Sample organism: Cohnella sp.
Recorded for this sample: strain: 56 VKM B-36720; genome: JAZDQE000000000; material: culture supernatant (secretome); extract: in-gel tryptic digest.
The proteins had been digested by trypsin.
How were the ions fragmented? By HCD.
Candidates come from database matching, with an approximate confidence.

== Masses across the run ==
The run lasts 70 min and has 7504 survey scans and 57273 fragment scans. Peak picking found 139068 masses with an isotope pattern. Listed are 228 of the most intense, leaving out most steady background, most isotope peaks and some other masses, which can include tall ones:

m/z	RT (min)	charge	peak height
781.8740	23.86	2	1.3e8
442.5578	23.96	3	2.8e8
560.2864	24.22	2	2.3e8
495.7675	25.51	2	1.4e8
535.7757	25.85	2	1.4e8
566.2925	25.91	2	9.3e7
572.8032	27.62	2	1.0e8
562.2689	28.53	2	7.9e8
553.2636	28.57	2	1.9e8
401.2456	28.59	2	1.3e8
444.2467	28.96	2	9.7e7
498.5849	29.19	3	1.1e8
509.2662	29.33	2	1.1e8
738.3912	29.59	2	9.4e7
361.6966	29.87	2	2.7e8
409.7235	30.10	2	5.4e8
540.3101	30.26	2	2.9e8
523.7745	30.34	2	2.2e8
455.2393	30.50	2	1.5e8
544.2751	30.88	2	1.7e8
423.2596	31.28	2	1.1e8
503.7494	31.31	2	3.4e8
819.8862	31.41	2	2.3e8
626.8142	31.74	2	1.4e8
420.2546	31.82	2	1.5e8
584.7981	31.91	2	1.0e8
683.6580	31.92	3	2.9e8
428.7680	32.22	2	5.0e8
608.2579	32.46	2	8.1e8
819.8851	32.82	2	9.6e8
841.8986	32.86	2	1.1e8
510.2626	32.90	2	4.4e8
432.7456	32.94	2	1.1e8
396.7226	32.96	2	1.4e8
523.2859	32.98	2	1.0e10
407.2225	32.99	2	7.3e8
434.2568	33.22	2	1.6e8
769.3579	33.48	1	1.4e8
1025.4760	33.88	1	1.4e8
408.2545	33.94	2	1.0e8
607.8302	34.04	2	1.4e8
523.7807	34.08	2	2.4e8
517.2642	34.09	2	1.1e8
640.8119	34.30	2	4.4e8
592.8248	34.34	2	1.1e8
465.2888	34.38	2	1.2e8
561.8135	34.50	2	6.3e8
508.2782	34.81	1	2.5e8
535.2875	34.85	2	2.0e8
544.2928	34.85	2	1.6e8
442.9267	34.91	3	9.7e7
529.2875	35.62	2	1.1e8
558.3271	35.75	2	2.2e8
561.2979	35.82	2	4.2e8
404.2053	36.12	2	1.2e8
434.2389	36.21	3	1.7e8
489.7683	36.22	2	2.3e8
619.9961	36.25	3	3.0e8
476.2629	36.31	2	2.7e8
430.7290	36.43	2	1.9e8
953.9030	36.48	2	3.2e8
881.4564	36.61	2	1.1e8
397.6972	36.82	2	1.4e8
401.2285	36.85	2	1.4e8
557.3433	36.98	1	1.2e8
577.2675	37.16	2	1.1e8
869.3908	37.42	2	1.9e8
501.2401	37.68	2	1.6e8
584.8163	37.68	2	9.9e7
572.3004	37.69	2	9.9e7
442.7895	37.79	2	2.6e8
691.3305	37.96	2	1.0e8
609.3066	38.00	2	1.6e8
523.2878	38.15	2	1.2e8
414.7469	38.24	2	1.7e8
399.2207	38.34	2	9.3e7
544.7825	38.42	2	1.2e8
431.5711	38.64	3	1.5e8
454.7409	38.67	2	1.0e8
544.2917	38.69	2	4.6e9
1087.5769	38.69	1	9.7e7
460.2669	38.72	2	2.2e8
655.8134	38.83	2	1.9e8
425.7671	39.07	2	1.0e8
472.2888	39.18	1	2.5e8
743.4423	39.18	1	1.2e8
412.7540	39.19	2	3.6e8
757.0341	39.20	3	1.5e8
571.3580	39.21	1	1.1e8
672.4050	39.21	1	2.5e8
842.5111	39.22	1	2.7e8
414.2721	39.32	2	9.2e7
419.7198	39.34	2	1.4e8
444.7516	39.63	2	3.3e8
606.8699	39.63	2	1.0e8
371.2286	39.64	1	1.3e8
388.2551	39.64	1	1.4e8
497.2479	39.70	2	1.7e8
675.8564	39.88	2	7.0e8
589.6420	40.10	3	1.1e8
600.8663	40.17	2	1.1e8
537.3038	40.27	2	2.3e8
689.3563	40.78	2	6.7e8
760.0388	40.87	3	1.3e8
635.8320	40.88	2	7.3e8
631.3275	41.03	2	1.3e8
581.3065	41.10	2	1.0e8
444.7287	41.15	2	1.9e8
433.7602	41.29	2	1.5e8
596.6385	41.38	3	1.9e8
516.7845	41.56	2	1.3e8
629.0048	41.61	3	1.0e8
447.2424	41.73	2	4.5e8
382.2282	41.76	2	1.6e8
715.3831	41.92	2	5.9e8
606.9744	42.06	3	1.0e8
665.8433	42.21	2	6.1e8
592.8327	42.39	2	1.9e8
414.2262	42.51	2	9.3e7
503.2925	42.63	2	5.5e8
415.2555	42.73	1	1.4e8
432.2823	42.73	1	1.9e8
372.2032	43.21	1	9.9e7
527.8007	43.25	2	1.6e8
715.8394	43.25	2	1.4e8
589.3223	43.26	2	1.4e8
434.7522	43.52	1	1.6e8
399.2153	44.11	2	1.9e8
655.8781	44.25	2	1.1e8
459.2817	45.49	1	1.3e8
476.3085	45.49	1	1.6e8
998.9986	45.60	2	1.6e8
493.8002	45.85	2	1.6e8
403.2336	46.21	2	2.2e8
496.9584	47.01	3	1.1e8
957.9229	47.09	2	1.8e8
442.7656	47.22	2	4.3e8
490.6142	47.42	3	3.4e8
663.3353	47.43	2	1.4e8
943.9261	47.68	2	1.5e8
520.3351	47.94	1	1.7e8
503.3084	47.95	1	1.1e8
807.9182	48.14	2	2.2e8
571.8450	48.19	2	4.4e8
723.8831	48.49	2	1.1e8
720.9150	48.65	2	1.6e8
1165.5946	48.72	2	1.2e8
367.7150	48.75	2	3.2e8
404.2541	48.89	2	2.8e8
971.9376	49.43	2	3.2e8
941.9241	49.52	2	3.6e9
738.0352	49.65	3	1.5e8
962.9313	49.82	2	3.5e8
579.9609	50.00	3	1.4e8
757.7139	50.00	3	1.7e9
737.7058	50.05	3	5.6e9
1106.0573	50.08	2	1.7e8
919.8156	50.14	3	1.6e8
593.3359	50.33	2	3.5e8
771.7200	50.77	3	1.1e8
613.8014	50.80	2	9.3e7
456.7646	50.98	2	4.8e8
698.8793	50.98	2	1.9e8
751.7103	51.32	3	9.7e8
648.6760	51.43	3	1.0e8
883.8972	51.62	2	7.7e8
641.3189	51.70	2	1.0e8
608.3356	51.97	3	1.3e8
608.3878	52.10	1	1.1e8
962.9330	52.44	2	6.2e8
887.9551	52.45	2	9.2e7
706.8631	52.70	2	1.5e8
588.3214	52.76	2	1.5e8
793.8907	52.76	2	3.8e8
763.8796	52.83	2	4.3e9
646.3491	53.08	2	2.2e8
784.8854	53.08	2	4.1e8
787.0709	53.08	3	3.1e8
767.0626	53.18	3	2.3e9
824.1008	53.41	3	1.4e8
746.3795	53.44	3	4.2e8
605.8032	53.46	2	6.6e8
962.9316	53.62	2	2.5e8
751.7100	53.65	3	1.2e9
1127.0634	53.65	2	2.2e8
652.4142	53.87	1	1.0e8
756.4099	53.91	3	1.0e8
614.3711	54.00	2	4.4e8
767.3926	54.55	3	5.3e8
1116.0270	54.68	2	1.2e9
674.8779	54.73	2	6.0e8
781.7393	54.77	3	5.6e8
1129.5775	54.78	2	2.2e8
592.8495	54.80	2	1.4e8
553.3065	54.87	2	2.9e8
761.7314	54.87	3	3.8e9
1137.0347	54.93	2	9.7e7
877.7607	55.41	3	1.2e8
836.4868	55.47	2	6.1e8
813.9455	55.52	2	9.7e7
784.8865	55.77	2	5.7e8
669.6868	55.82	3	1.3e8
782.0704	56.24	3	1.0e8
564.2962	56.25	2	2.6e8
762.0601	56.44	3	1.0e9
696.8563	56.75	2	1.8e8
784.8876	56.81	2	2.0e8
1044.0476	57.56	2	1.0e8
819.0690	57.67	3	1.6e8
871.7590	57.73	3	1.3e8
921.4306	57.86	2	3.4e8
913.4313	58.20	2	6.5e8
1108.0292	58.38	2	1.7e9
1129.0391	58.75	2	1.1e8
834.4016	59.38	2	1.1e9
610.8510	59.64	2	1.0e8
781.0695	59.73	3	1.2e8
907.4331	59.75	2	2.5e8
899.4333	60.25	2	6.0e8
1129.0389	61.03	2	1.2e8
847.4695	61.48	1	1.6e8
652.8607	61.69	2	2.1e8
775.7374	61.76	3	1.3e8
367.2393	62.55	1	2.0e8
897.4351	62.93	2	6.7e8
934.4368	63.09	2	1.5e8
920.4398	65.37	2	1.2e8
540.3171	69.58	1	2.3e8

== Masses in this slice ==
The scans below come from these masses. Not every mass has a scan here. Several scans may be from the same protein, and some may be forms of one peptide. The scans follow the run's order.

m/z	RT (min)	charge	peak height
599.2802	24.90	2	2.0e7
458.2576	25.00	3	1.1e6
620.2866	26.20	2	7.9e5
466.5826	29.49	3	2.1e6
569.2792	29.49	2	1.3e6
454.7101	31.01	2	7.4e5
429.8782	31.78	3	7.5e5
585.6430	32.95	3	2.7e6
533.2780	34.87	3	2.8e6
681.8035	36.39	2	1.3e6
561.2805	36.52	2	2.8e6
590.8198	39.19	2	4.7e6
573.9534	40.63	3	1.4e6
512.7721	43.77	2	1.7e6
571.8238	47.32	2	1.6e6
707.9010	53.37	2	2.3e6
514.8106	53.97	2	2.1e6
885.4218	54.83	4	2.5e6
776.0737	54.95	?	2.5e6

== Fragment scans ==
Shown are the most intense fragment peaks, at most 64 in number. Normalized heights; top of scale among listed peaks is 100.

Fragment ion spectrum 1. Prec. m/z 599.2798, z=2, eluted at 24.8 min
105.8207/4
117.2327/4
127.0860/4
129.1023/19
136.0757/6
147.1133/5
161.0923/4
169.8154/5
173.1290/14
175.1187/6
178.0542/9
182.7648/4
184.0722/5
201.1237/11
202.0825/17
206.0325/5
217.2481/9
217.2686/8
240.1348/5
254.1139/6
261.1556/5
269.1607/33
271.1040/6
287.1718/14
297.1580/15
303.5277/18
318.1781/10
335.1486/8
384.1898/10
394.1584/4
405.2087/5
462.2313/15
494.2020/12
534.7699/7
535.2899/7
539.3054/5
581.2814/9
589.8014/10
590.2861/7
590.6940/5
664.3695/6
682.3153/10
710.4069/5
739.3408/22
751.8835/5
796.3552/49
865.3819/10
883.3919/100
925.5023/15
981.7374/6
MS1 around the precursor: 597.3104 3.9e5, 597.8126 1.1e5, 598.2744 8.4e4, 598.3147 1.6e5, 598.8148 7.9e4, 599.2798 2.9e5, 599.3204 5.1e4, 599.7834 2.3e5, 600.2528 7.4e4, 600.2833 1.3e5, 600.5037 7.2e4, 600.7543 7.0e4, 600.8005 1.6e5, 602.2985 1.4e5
Ranked matches:
1. GGSISGGGYGSGGGK	very high, 99%
Source protein: Keratin, type II cytoskeletal 2 epidermal (KRT2, P35908, Homo sapiens) (or a close relative), a common contaminant
Peak identities: 129.1023: y1-H2O+; 136.0757: Imm-Y; 147.1133: y1+; 173.1290: internal SI-CO; 184.0722: b3-H2O+; 201.1237: internal SI; 202.0825: b3+; 261.1556: y3+; 297.1580: b4-H2O+; 318.1781: y4+; 384.1898: b5-H2O+; 405.2087: y5+; 462.2313: y6+; 682.3153: y8+; 739.3408: y9+; 796.3552: y10+; 865.3819: y11-H2O+; 883.3919: y11+

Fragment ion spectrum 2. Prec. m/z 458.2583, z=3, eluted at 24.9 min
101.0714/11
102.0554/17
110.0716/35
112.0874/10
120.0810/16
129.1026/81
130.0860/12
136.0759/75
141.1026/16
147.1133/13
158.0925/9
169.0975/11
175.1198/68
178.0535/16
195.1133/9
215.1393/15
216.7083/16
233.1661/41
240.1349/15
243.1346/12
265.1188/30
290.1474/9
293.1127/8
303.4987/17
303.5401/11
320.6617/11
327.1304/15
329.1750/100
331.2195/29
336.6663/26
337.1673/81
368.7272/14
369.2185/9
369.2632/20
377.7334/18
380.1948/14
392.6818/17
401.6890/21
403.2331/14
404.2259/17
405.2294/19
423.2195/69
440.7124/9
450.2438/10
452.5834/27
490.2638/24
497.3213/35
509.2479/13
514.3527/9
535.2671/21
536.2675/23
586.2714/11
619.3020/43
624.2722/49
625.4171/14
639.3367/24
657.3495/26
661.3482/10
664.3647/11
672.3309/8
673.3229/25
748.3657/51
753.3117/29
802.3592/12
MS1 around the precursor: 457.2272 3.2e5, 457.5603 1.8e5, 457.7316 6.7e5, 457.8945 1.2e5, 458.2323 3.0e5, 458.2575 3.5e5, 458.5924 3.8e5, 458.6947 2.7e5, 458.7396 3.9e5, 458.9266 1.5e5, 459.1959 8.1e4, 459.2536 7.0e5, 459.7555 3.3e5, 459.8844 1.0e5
Ranked matches:
1. RLVQKEESLDR	very high, 99%
Source protein: Ribonuclease Y (rny, A0ABT6TII5, Cohnella hashimotonis)
Peak identities: 101.0714: Imm-Q; 102.0554: Imm-E; 112.0874: Imm-R-NH3; 158.0925: y1-NH3+; 175.1198: y1+; 290.1474: y2+; 368.7272: b6-H2O++; 369.2185: b6-NH3++; 369.2632: b3+; 377.7334: b6++; 403.2331: y3+; 452.5834: precursor-NH3+++; 490.2638: y4+; 497.3213: b4+; 619.3020: y5+; 625.4171: b5+

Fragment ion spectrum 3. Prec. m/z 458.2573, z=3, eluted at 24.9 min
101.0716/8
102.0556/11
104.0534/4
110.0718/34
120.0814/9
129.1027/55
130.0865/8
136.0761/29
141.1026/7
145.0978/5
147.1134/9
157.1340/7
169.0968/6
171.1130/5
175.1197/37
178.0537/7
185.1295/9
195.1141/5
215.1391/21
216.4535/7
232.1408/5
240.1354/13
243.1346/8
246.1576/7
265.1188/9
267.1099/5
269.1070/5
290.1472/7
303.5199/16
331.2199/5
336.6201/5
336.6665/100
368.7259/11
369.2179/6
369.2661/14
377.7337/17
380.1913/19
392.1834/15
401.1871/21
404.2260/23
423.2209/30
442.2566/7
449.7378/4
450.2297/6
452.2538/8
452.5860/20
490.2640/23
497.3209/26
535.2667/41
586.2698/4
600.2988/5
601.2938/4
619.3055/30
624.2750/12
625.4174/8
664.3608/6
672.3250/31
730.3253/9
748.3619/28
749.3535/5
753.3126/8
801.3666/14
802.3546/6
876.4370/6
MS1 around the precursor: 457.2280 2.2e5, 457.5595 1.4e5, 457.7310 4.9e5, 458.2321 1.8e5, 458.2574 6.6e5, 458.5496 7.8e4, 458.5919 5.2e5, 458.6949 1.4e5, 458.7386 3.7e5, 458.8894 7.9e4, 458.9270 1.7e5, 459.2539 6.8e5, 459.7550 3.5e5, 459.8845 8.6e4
The same precursor as scan 2 and at about the same time. The peaks in common include that scan's b3+, b4+, b5+, b6++, y1+, y2+, y4+ and y5+.
Ranked matches:
1. RLVQKEESLDR	very high, 99%
Source protein: Ribonuclease Y (rny, A0ABT6TII5, Cohnella hashimotonis)
Peak identities: 101.0716: Imm-Q; 102.0556: Imm-E; 175.1197: y1+; 290.1472: y2+; 368.7259: b6-H2O++; 369.2179: b6-NH3++; 369.2661: b3+; 377.7337: b6++; 442.2566: b7++; 452.2538: precursor-H2O+++; 452.5860: precursor-NH3+++; 490.2640: y4+; 497.3209: b4+; 601.2938: y5-H2O+; 619.3055: y5+; 625.4174: b5+

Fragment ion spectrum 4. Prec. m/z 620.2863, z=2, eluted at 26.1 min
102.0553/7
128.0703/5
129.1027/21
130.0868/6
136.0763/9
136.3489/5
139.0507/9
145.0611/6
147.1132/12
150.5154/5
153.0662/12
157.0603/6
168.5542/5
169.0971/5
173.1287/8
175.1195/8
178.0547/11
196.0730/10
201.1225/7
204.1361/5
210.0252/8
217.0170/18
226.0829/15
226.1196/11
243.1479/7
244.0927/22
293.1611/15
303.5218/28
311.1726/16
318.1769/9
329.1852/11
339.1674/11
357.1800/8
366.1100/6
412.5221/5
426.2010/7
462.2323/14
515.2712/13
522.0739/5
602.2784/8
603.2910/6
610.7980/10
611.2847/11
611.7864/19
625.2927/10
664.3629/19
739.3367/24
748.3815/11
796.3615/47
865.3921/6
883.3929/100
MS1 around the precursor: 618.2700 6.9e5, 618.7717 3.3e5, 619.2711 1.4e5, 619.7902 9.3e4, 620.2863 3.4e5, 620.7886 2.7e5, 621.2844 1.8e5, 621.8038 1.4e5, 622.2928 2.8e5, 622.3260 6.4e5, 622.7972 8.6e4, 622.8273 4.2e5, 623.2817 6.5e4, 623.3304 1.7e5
Compared with scan 1, the neutral mass is about 42.01 Da heavier. Shared peaks include that scan's y1+, y4+, y6+, y9+, y10+ and y11+. Moved by the same mass: that scan's b3+ to 244.0927.
Ranked matches:
1. [Acetyl]-GGSISGGGYGSGGGK	high, 85%
Source protein: Keratin, type II cytoskeletal 2 epidermal (KRT2, P35908, Homo sapiens) (or a close relative), a common contaminant
Peak identities: 129.1027: y1-H2O+; 130.0868: y1-NH3+; 136.0763: Imm-Y; 139.0507: b2-H2O+; 145.0611: internal GS; 147.1132: y1+; 157.0603: b2+; 173.1287: internal SI-CO; 201.1225: internal SI; 204.1361: y2+; 226.0829: b3-H2O+; 243.1479: y3-H2O+; 244.0927: b3+; 318.1769: y4+; 329.1852: a4+; 339.1674: b4-H2O+; 357.1800: b4+; 426.2010: b5-H2O+; 462.2323: y6+; 611.2847: precursor-H2O++; 625.2927: y7+; 739.3367: y9+; 796.3615: y10+; 865.3921: y11-H2O+; 883.3929: y11+

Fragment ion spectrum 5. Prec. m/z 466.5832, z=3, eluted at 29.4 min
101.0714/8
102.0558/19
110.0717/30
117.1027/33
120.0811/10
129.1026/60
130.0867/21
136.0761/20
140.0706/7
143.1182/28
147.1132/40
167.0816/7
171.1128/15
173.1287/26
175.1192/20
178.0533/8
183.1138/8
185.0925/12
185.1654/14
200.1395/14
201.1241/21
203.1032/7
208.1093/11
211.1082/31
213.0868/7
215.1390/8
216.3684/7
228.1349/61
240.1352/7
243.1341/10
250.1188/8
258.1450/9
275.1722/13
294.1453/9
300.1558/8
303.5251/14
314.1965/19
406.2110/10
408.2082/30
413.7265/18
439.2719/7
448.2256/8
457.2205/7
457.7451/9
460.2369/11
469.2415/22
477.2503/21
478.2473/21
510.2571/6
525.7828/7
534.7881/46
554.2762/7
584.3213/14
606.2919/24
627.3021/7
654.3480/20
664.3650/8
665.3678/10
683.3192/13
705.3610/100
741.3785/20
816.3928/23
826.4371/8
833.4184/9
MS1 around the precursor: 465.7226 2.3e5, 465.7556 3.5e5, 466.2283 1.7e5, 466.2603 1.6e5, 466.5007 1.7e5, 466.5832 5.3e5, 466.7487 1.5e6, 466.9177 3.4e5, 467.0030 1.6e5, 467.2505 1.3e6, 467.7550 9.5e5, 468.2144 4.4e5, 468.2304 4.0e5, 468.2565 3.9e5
Ranked matches:
1. ETVLEAKDEVHK	very high, 99%
Source protein: Ribonuclease Y (rny, A0ABT6TII5, Cohnella hashimotonis)
Peak identities: 102.0558: a1+; 110.0717: Imm-H; 129.1026: y1-H2O+; 130.0867: y1-NH3+; 147.1132: y1+; 203.1032: a2+; 213.0868: b2-H2O+; 413.7265: y7++; 469.2415: y8-H2O++; 478.2473: y8++; 525.7828: y9-H2O++; 534.7881: y9++; 554.2762: b5-H2O+; 584.3213: y10++; 627.3021: y5+; 826.4371: y7+

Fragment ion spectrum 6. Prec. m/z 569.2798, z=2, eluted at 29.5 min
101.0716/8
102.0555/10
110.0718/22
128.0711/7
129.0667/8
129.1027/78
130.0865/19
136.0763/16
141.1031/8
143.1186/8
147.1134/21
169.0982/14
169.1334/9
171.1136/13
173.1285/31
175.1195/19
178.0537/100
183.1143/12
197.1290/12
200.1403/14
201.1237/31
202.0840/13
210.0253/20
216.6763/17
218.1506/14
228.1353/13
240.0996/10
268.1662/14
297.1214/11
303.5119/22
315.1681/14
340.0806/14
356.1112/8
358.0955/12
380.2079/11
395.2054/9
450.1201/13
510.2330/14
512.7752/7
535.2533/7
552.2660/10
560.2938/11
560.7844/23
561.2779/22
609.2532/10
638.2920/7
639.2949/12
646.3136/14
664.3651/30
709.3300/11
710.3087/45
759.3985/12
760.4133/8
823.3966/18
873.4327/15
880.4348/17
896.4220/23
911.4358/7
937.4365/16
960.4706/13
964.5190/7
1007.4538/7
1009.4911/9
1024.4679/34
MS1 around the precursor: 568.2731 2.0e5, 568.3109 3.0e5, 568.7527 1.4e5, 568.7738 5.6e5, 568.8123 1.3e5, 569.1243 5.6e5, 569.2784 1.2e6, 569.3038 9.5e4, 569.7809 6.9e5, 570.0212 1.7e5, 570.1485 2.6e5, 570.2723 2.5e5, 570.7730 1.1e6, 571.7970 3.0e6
Ranked matches:
1. ISNLTM[Oxidation]EDAK	very high, 99%
Source protein: Ribonuclease Y (rny, A0ABT6TII5, Cohnella hashimotonis)
Peak identities: 102.0555: Imm-E; 129.1027: y1-H2O+; 130.0865: y1-NH3+; 147.1134: y1+; 173.1285: a2+; 183.1143: b2-H2O+; 200.1403: y2-H2O+; 201.1237: b2+; 218.1506: y2+; 315.1681: b3+; 609.2532: y5+; 710.3087: y6+; 823.3966: y7+; 873.4327: y8-CH4SO+; 937.4365: y8+; 960.4706: y9-CH4SO+; 1007.4538: y9-NH3+; 1024.4679: y9+

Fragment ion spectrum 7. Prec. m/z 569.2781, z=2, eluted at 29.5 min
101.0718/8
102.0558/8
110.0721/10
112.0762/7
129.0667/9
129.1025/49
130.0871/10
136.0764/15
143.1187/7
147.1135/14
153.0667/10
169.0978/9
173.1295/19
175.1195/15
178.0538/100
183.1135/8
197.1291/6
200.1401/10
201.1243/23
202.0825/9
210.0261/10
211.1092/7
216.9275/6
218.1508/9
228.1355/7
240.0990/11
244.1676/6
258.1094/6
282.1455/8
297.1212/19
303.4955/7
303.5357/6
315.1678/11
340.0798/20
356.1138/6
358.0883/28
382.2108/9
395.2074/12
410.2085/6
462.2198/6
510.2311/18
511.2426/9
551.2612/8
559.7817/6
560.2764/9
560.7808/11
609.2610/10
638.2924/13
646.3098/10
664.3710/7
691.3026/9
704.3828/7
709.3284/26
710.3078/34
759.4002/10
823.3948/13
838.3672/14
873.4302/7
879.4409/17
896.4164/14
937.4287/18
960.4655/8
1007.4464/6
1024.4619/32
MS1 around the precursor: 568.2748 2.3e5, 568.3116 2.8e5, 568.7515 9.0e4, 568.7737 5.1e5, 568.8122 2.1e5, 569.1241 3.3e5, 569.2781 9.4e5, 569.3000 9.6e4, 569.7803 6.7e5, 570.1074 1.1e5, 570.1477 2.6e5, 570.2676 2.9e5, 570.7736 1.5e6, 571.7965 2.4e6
Same precursor as scan 6 and at about the same time. Shared peaks include that scan's b3+, y1+, y2+, y5+, y6+, y7+, y8+ and y9+.
Ranked matches:
1. ISNLTM[Oxidation]EDAK	very high, 99%
Source protein: Ribonuclease Y (rny, A0ABT6TII5, Cohnella hashimotonis)
Peak identities: 102.0558: Imm-E; 129.1025: y1-H2O+; 130.0871: y1-NH3+; 147.1135: y1+; 173.1295: a2+; 183.1135: b2-H2O+; 200.1401: y2-H2O+; 201.1243: b2+; 218.1508: y2+; 315.1678: b3+; 462.2198: y4+; 560.2764: precursor-H2O++; 560.7808: precursor-H2O++ 13C; 609.2610: y5+; 646.3098: y6-CH4SO+; 710.3078: y6+; 823.3948: y7+; 873.4302: y8-CH4SO+; 937.4287: y8+; 960.4655: y9-CH4SO+; 1007.4464: y9-NH3+; 1024.4619: y9+

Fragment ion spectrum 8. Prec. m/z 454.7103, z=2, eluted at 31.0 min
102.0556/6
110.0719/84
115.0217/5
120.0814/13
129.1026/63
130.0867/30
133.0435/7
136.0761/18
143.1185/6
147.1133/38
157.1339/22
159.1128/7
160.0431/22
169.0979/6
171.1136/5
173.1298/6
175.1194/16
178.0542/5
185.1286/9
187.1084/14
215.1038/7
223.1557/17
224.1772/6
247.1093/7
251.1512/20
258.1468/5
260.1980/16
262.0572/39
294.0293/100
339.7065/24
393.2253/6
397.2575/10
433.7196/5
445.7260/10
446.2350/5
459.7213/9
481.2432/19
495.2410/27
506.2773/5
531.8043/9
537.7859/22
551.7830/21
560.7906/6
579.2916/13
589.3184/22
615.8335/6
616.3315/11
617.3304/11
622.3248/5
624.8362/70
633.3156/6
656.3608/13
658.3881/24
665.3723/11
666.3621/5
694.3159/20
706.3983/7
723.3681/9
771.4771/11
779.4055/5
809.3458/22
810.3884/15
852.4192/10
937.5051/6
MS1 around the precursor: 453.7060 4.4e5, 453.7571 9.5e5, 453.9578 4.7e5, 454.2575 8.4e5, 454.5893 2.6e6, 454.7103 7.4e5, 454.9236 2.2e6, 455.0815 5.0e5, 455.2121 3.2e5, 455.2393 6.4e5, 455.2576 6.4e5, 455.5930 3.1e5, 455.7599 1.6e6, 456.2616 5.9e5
Ranked matches:
1. VDDGEAFR	moderate, 80%
Source protein: Ribonuclease Y (rny, A0ABT6TII5, Cohnella hashimotonis), if the peptide is right
Peak identities: 102.0556: Imm-E; 120.0814: Imm-F; 175.1194: y1+; 187.1084: a2+; 215.1038: b2+; 393.2253: y3+; 579.2916: y5+; 694.3159: y6+; 809.3458: y7+

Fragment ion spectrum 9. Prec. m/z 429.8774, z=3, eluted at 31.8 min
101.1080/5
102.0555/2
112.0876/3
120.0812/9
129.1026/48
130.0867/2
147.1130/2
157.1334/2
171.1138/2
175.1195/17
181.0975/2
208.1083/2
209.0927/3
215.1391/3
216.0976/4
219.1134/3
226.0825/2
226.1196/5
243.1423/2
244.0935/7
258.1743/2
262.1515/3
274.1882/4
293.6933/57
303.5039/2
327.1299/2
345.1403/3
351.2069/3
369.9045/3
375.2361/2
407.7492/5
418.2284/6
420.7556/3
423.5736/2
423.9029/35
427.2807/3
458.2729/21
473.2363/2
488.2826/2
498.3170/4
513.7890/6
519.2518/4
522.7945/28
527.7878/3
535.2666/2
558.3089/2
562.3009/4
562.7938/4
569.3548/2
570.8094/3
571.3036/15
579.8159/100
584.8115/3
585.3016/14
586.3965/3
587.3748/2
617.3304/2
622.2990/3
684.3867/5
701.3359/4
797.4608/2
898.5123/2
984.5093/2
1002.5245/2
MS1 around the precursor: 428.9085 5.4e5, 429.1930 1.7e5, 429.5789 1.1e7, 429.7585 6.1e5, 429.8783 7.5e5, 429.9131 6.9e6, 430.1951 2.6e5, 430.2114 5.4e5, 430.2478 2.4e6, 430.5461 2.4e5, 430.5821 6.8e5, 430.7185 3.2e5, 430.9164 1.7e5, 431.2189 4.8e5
Ranked matches:
1. RSTSSFSC[Carbamidomethyl]LSR	high, 85%
Source protein: Keratin, type II cytoskeletal 2 epidermal (KRT2, P35908, Homo sapiens) (or a close relative), a common contaminant
Peak identities: 112.0876: Imm-R-NH3; 120.0812: Imm-F; 175.1195: y1+; 262.1515: y2+; 375.2361: y3+; 519.2518: b5+; 535.2666: y4+; 622.2990: y5+

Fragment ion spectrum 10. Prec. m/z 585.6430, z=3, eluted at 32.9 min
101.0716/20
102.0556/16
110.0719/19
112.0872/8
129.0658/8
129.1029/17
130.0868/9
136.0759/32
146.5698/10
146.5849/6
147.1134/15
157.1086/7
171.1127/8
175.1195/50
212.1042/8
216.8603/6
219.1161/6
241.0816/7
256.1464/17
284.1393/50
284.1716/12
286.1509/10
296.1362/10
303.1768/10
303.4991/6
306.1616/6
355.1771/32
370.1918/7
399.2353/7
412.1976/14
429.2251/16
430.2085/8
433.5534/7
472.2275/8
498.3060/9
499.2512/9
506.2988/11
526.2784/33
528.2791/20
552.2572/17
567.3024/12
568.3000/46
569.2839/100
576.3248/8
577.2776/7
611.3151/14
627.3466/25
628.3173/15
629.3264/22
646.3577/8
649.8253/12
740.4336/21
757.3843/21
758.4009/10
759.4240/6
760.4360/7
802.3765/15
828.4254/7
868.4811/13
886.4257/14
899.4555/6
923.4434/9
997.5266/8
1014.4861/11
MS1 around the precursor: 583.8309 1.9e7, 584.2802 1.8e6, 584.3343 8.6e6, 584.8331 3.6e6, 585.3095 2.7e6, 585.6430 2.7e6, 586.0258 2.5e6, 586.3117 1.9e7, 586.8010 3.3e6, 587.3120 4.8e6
Ranked matches:
1. RIEETQEQIETLHK as its M+1 isotope	very high, 99%
Source protein: Ribonuclease Y (rny, A0ABT6TII5, Cohnella hashimotonis)
Peak identities: 101.0716: Imm-Q; 102.0556: Imm-E; 110.0719: Imm-H; 112.0872: Imm-R-NH3; 129.1029: y1-H2O+; 130.0868: y1-NH3+; 147.1134: y1+; 284.1716: y2+; 306.1616: b5-H2O++; 370.1918: b6-H2O++; 399.2353: b3+; 498.3060: y4+; 499.2512: internal QEQI; 528.2791: b4+; 611.3151: b5-H2O+; 627.3466: y5+; 629.3264: b5+; 740.4336: y6+; 757.3843: b6+; 868.4811: y7+; 886.4257: b7+; 997.5266: y8+; 1014.4861: b8+

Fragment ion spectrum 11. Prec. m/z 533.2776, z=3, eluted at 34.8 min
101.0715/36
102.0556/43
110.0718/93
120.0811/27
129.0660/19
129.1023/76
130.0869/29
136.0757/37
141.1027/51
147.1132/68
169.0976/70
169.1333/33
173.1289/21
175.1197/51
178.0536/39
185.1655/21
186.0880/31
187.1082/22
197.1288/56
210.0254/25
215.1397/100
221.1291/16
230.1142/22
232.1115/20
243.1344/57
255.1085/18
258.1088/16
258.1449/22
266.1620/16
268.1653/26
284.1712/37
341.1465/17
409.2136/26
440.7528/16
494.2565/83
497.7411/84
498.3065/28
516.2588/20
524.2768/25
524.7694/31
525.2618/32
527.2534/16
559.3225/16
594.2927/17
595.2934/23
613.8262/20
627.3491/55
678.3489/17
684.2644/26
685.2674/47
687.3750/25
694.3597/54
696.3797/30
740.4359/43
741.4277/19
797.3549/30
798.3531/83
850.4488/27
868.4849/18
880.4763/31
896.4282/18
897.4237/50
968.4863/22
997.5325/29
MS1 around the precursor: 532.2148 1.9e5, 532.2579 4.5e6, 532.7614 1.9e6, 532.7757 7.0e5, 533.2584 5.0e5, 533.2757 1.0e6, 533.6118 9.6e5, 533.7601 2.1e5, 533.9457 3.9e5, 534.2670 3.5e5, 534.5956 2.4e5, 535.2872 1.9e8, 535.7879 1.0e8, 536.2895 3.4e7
Ranked matches:
1. IEETQEQIETLHK	very high, 99%
Source protein: Ribonuclease Y (rny, A0ABT6TII5, Cohnella hashimotonis)
Peak identities: 101.0715: Imm-Q; 102.0556: Imm-E; 110.0718: Imm-H; 129.1023: y1-H2O+; 130.0869: y1-NH3+; 147.1132: y1+; 215.1397: a2+; 243.1344: b2+; 266.1620: y2-H2O+; 284.1712: y2+; 498.3065: y4+; 613.8262: y10++; 627.3491: y5+; 678.3489: y11++; 740.4359: y6+; 868.4849: y7+; 997.5325: y8+

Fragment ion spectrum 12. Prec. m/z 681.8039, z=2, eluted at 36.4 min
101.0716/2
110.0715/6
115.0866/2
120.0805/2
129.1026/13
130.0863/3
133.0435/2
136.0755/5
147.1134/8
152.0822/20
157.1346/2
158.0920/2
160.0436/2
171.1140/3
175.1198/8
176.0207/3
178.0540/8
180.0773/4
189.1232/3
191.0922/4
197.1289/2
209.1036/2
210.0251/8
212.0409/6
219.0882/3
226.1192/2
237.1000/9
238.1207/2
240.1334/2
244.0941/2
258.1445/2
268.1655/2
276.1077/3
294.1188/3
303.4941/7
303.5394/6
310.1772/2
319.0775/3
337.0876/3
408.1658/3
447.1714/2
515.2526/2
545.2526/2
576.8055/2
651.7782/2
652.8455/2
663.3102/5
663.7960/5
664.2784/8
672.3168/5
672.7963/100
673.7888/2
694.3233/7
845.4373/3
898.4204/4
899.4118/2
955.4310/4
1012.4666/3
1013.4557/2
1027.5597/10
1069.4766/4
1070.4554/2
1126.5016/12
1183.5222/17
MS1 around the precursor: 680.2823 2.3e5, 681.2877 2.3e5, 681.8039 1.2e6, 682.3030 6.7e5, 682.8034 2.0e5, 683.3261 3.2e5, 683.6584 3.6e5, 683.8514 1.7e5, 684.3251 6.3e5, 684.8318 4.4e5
Ranked matches:
1. [Acetyl]-HGGGGGGFGGGGFGSR	high, 85%
Source protein: Keratin, type II cytoskeletal 2 epidermal (KRT2, P35908, Homo sapiens) (or a close relative), a common contaminant
Peak identities: 110.0715: Imm-H; 120.0805: Imm-F; 152.0822: a1+; 158.0920: y1-NH3+; 175.1198: y1+; 180.0773: b1+; 209.1036: a2+; 219.0882: b2-H2O+; 237.1000: b2+; 276.1077: b3-H2O+; 294.1188: b3+; 408.1658: b5+; 447.1714: b6-H2O+; 672.7963: precursor-H2O++; 694.3233: y8+; 898.4204: y10+; 955.4310: y11+; 1012.4666: y12+; 1069.4766: y13+; 1126.5016: y14+; 1183.5222: y15+

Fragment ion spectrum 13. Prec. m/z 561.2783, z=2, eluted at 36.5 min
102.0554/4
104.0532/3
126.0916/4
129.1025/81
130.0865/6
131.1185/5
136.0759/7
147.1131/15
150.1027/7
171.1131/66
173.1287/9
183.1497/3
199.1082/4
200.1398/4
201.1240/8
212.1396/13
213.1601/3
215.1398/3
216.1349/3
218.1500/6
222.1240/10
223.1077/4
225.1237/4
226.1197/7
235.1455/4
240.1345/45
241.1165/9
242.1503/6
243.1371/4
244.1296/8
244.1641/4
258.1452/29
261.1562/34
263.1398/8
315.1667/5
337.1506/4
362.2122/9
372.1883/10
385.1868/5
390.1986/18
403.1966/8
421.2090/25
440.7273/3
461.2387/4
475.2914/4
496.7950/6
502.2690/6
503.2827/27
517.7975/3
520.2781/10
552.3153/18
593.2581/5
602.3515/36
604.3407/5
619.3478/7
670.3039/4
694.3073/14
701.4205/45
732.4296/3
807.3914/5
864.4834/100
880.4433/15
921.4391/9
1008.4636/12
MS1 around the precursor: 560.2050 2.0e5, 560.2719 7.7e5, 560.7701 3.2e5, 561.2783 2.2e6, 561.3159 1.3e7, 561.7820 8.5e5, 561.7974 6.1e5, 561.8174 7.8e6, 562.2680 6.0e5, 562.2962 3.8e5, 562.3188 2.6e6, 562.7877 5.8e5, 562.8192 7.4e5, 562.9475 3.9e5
Relative to scan 7, this peptide measures about 16.00 Da lighter. The peaks in common include that scan's b2+, b3+, y1+ and y2+. Shifted by that mass: that scan's y5+ to 593.2581, y6+ to 694.3073, y7+ to 807.3914, y8+ to 921.4391, y9+ to 1008.4636.
Ranked matches:
1. ISNLTMEDAK	high, 90%
Source protein: Ribonuclease Y (rny, A0ABT6TII5, Cohnella hashimotonis)
Peak identities: 102.0554: Imm-E; 104.0532: Imm-M; 129.1025: y1-H2O+; 130.0865: y1-NH3+; 147.1131: y1+; 173.1287: a2+; 200.1398: y2-H2O+; 201.1240: b2+; 218.1500: y2+; 315.1667: b3+; 593.2581: y5+; 694.3073: y6+; 807.3914: y7+; 921.4391: y8+; 1008.4636: y9+

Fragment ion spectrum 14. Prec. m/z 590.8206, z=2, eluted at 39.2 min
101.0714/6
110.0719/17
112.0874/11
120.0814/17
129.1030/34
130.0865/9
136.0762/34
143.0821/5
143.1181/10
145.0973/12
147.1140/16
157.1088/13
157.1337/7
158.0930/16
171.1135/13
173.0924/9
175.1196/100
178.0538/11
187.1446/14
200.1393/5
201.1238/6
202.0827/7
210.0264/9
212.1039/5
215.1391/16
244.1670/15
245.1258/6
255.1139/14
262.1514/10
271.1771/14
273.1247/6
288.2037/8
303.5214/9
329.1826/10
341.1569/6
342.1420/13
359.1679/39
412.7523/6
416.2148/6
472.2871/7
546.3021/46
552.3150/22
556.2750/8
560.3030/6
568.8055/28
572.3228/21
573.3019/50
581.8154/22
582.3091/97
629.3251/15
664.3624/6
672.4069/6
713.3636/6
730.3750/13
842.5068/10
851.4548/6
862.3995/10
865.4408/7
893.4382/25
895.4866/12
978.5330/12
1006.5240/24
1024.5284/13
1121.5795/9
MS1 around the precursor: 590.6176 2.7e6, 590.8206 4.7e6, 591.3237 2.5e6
Ranked matches:
1. RETLETYIR	very high, 99%
Source protein: Ribonuclease Y (rny, A0ABT6TII5, Cohnella hashimotonis)
Peak identities: 112.0874: Imm-R-NH3; 136.0762: Imm-Y; 157.1088: y1-H2O+; 158.0930: y1-NH3+; 175.1196: y1+; 271.1771: y2-NH3+; 288.2037: y2+; 552.3150: y4+; 581.8154: precursor-H2O++; 582.3091: precursor-NH3++; 629.3251: b5+; 730.3750: b6+; 865.4408: a7+; 893.4382: b7+; 895.4866: y7+; 978.5330: a8+; 1006.5240: b8+; 1024.5284: y8+

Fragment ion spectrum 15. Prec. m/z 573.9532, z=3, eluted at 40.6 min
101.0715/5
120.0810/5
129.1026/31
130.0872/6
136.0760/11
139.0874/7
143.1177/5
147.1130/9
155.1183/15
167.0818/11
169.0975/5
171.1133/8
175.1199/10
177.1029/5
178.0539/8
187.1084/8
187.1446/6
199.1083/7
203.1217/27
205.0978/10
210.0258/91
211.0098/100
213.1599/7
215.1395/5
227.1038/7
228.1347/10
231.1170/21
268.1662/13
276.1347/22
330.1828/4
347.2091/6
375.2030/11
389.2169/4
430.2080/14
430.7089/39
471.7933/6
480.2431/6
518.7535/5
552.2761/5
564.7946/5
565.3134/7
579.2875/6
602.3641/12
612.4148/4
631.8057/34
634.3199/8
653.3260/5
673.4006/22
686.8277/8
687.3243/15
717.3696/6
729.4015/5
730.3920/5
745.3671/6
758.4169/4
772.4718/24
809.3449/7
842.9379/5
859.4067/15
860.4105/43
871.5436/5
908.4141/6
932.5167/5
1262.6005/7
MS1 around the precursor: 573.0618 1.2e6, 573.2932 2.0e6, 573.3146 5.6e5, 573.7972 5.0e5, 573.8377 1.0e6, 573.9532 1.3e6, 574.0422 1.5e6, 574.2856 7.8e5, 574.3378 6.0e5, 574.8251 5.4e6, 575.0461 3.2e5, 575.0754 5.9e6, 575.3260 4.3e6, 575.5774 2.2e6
Ranked matches:
1. VMVQPEKVDDGEAFR	very high, 99%
Source protein: Ribonuclease Y (rny, A0ABT6TII5, Cohnella hashimotonis)
Peak identities: 101.0715: Imm-Q; 120.0810: Imm-F; 175.1199: y1+; 203.1217: a2+; 231.1170: b2+; 330.1828: b3+; 518.7535: y9++; 579.2875: y5+; 631.8057: y11++; 686.8277: y12-H2O++; 687.3243: y12-NH3++; 745.3671: y13++; 809.3449: y7+; 908.4141: y8+; 1262.6005: y11+
Further peaks fit a co-eluting peptide: GFAVVAGEIRK (2+), giving 147.1130: y1+; 205.0978: b2+; 276.1347: b3+; 375.2030: b4+; 602.3641: y5+; 673.4006: y6+; 772.4718: y7+

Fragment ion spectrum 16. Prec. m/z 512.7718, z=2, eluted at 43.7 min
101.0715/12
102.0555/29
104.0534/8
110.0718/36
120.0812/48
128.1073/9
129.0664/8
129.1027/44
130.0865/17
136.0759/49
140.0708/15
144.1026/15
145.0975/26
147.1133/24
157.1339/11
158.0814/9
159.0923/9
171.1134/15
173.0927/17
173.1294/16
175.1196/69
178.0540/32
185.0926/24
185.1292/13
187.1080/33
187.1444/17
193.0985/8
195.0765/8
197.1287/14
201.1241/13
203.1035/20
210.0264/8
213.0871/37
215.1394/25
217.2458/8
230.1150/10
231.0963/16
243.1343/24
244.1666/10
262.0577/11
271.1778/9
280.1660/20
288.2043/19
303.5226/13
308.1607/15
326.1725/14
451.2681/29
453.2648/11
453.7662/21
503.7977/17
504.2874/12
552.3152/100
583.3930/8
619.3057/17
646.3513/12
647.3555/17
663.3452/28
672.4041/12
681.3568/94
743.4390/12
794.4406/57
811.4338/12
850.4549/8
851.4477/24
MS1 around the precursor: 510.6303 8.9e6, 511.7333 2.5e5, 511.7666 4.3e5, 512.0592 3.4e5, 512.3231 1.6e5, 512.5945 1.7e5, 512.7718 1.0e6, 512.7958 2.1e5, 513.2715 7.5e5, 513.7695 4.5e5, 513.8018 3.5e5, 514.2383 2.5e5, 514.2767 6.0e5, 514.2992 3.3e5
Compared with scan 14, this peptide measures about 156.10 Da lighter. Recurring here: that scan's y1+, y2+ and y4+.
Ranked matches:
1. ETLETYIR	high, 95%
Source protein: Ribonuclease Y (rny, A0ABT6TII5, Cohnella hashimotonis)
Peak identities: 102.0555: a1+; 136.0759: Imm-Y; 175.1196: y1+; 187.1444: internal TL-CO; 197.1287: internal TL-H2O; 203.1035: a2+; 213.0871: b2-H2O+; 215.1394: internal TL; 231.0963: b2+; 243.1343: internal LE; 271.1778: y2-NH3+; 288.2043: y2+; 326.1725: b3-H2O+; 451.2681: y3+; 552.3152: y4+; 663.3452: y5-H2O+; 681.3568: y5+; 794.4406: y6+

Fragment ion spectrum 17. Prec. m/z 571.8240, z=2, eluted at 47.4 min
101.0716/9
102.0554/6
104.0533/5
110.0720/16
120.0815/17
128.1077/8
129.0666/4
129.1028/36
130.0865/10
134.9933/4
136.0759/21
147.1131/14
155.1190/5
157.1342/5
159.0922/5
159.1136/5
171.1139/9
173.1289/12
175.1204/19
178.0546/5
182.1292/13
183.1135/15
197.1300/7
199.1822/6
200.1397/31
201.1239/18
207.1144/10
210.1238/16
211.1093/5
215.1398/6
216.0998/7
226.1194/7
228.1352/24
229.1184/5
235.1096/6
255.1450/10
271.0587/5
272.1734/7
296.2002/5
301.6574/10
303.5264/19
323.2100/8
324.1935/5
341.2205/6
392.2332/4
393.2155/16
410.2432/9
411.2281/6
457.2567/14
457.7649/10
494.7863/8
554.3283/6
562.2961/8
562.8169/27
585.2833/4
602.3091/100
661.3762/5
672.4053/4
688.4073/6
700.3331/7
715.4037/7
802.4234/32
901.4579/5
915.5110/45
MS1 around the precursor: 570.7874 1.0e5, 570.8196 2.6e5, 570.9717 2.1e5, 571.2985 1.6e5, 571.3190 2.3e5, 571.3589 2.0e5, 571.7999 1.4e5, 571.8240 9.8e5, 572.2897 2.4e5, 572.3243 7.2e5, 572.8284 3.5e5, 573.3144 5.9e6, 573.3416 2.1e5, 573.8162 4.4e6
Ranked matches:
1. QVISIPAGMAR	high, 90%
Source protein: DedA family protein (KB449_21575, A0ABT6TL16, Cohnella hashimotonis)
Peak identities: 101.0716: a1+; 104.0533: Imm-M; 129.0666: internal AG; 173.1289: internal IS-CO; 175.1204: y1+; 183.1135: internal IS-H2O; 200.1397: a2+; 201.1239: internal IS; 210.1238: b2-H2O+; 211.1093: b2-NH3+; 226.1194: internal PAG; 228.1352: b2+; 301.6574: y6++; 323.2100: b3-H2O+; 324.1935: b3-NH3+; 341.2205: b3+; 410.2432: b4-H2O+; 411.2281: b4-NH3+; 562.8169: precursor-H2O++; 585.2833: y6-NH3+; 602.3091: y6+; 715.4037: y7+; 802.4234: y8+; 915.5110: y9+

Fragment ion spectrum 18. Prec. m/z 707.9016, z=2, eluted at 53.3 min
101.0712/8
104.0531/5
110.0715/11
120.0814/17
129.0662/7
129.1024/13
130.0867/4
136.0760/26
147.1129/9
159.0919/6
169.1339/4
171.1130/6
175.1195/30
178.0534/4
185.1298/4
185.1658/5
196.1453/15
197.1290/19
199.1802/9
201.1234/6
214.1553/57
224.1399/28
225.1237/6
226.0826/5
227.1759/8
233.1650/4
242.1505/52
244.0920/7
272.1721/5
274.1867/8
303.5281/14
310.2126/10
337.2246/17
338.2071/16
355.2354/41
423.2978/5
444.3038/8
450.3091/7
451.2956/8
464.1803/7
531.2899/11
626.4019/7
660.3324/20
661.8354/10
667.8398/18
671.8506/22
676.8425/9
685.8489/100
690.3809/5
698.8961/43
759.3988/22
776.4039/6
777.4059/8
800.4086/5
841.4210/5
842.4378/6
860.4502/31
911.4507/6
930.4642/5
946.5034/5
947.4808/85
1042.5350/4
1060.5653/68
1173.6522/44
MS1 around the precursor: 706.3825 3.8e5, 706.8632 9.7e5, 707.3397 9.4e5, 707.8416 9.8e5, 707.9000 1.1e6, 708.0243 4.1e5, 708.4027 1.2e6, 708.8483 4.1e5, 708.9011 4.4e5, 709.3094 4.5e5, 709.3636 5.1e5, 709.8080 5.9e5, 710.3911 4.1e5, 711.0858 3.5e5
Ranked matches:
1. QLILSTVEQEVR	very high, 99%
Source protein: Ribonuclease Y (rny, A0ABT6TII5, Cohnella hashimotonis)
Peak identities: 101.0712: a1+; 175.1195: y1+; 199.1802: internal LI-CO; 201.1234: internal LS; 214.1553: a2+; 224.1399: b2-H2O+; 225.1237: b2-NH3+; 227.1759: internal LI; 242.1505: b2+; 274.1867: y2+; 337.2246: b3-H2O+; 338.2071: b3-NH3+; 355.2354: b3+; 450.3091: b4-H2O+; 451.2956: b4-NH3+; 531.2899: y4+; 660.3324: y5+; 698.8961: precursor-H2O++; 759.3988: y6+; 842.4378: y7-H2O+; 860.4502: y7+; 947.4808: y8+; 1060.5653: y9+; 1173.6522: y10+

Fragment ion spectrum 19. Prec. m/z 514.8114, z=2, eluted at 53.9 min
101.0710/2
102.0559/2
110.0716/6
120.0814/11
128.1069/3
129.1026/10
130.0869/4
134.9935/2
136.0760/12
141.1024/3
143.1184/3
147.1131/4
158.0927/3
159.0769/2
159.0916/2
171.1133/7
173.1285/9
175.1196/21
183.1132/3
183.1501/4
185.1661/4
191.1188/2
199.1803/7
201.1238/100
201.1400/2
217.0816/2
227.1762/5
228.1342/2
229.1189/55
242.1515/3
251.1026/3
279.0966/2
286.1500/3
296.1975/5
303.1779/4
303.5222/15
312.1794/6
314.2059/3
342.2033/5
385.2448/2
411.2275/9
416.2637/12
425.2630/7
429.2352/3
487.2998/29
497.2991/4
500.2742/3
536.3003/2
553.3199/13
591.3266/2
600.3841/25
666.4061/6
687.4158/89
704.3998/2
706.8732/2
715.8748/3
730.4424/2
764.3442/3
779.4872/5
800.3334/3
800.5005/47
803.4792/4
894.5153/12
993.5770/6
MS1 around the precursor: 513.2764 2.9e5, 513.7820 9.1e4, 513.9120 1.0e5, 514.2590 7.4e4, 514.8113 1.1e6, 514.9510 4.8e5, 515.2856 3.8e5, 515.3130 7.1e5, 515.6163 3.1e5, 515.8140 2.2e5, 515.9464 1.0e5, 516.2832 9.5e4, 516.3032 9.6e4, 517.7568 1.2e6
Ranked matches:
1. DIISLAIQR	very high, 99%
Source protein: Ribonuclease Y (rny, A0ABT6TII5, Cohnella hashimotonis)
Peak identities: 101.0710: Imm-Q; 158.0927: y1-NH3+; 175.1196: y1+; 199.1803: internal II-CO; 201.1238: a2+; 227.1762: internal II; 229.1189: b2+; 242.1515: internal IQ; 286.1500: y2-NH3+; 303.1779: y2+; 314.2059: a3+; 342.2033: b3+; 385.2448: internal ISLA; 411.2275: b4-H2O+; 416.2637: y3+; 429.2352: b4+; 487.2998: y4+; 600.3841: y5+; 687.4158: y6+; 800.5005: y7+

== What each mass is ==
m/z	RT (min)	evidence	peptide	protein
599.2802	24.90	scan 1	GGSISGGGYGSGGGK	KRT2 of Homo sapiens (or a close relative), a contaminant
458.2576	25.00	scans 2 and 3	RLVQKEESLDR	rny
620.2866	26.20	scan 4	[Acetyl]-GGSISGGGYGSGGGK	KRT2 of Homo sapiens (or a close relative), a contaminant
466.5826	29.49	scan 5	ETVLEAKDEVHK	rny
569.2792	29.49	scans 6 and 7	ISNLTM[Oxidation]EDAK	rny
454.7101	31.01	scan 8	VDDGEAFR (uncertain)	rny, if the peptide is right
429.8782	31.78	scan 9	RSTSSFSC[Carbamidomethyl]LSR	KRT2 of Homo sapiens (or a close relative), a contaminant
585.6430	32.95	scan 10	RIEETQEQIETLHK as its M+1 isotope	rny
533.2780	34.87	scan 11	IEETQEQIETLHK	rny
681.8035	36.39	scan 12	[Acetyl]-HGGGGGGFGGGGFGSR	KRT2 of Homo sapiens (or a close relative), a contaminant
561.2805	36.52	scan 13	ISNLTMEDAK	rny
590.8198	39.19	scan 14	RETLETYIR	rny
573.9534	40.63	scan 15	VMVQPEKVDDGEAFR	rny
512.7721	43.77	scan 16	ETLETYIR	rny
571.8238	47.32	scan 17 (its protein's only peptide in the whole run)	QVISIPAGMAR	DedA family protein (A0ABT6TL16) (rests on one peptide)
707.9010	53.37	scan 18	QLILSTVEQEVR	rny
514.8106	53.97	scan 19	DIISLAIQR	rny
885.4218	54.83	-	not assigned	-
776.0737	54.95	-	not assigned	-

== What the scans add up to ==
- Scans 1, 4, 9 and 12: 3 peptides of Keratin, type II cytoskeletal 2 epidermal (KRT2, P35908, Homo sapiens), a common contaminant. These scans cover residues 35-61 and 581-595 of its 639 residues.
- Scans 2, 3, 5, 6, 7, 10, 11, 13, 14, 15, 16, 18 and 19: 10 peptides of Ribonuclease Y (rny, A0ABT6TII5, Cohnella hashimotonis). These scans cover residues 57-68, 90-100, 118-131, 140-161, 185-193, 428-436 and 465-479 of its 513 residues. Scan 8 may belong here too.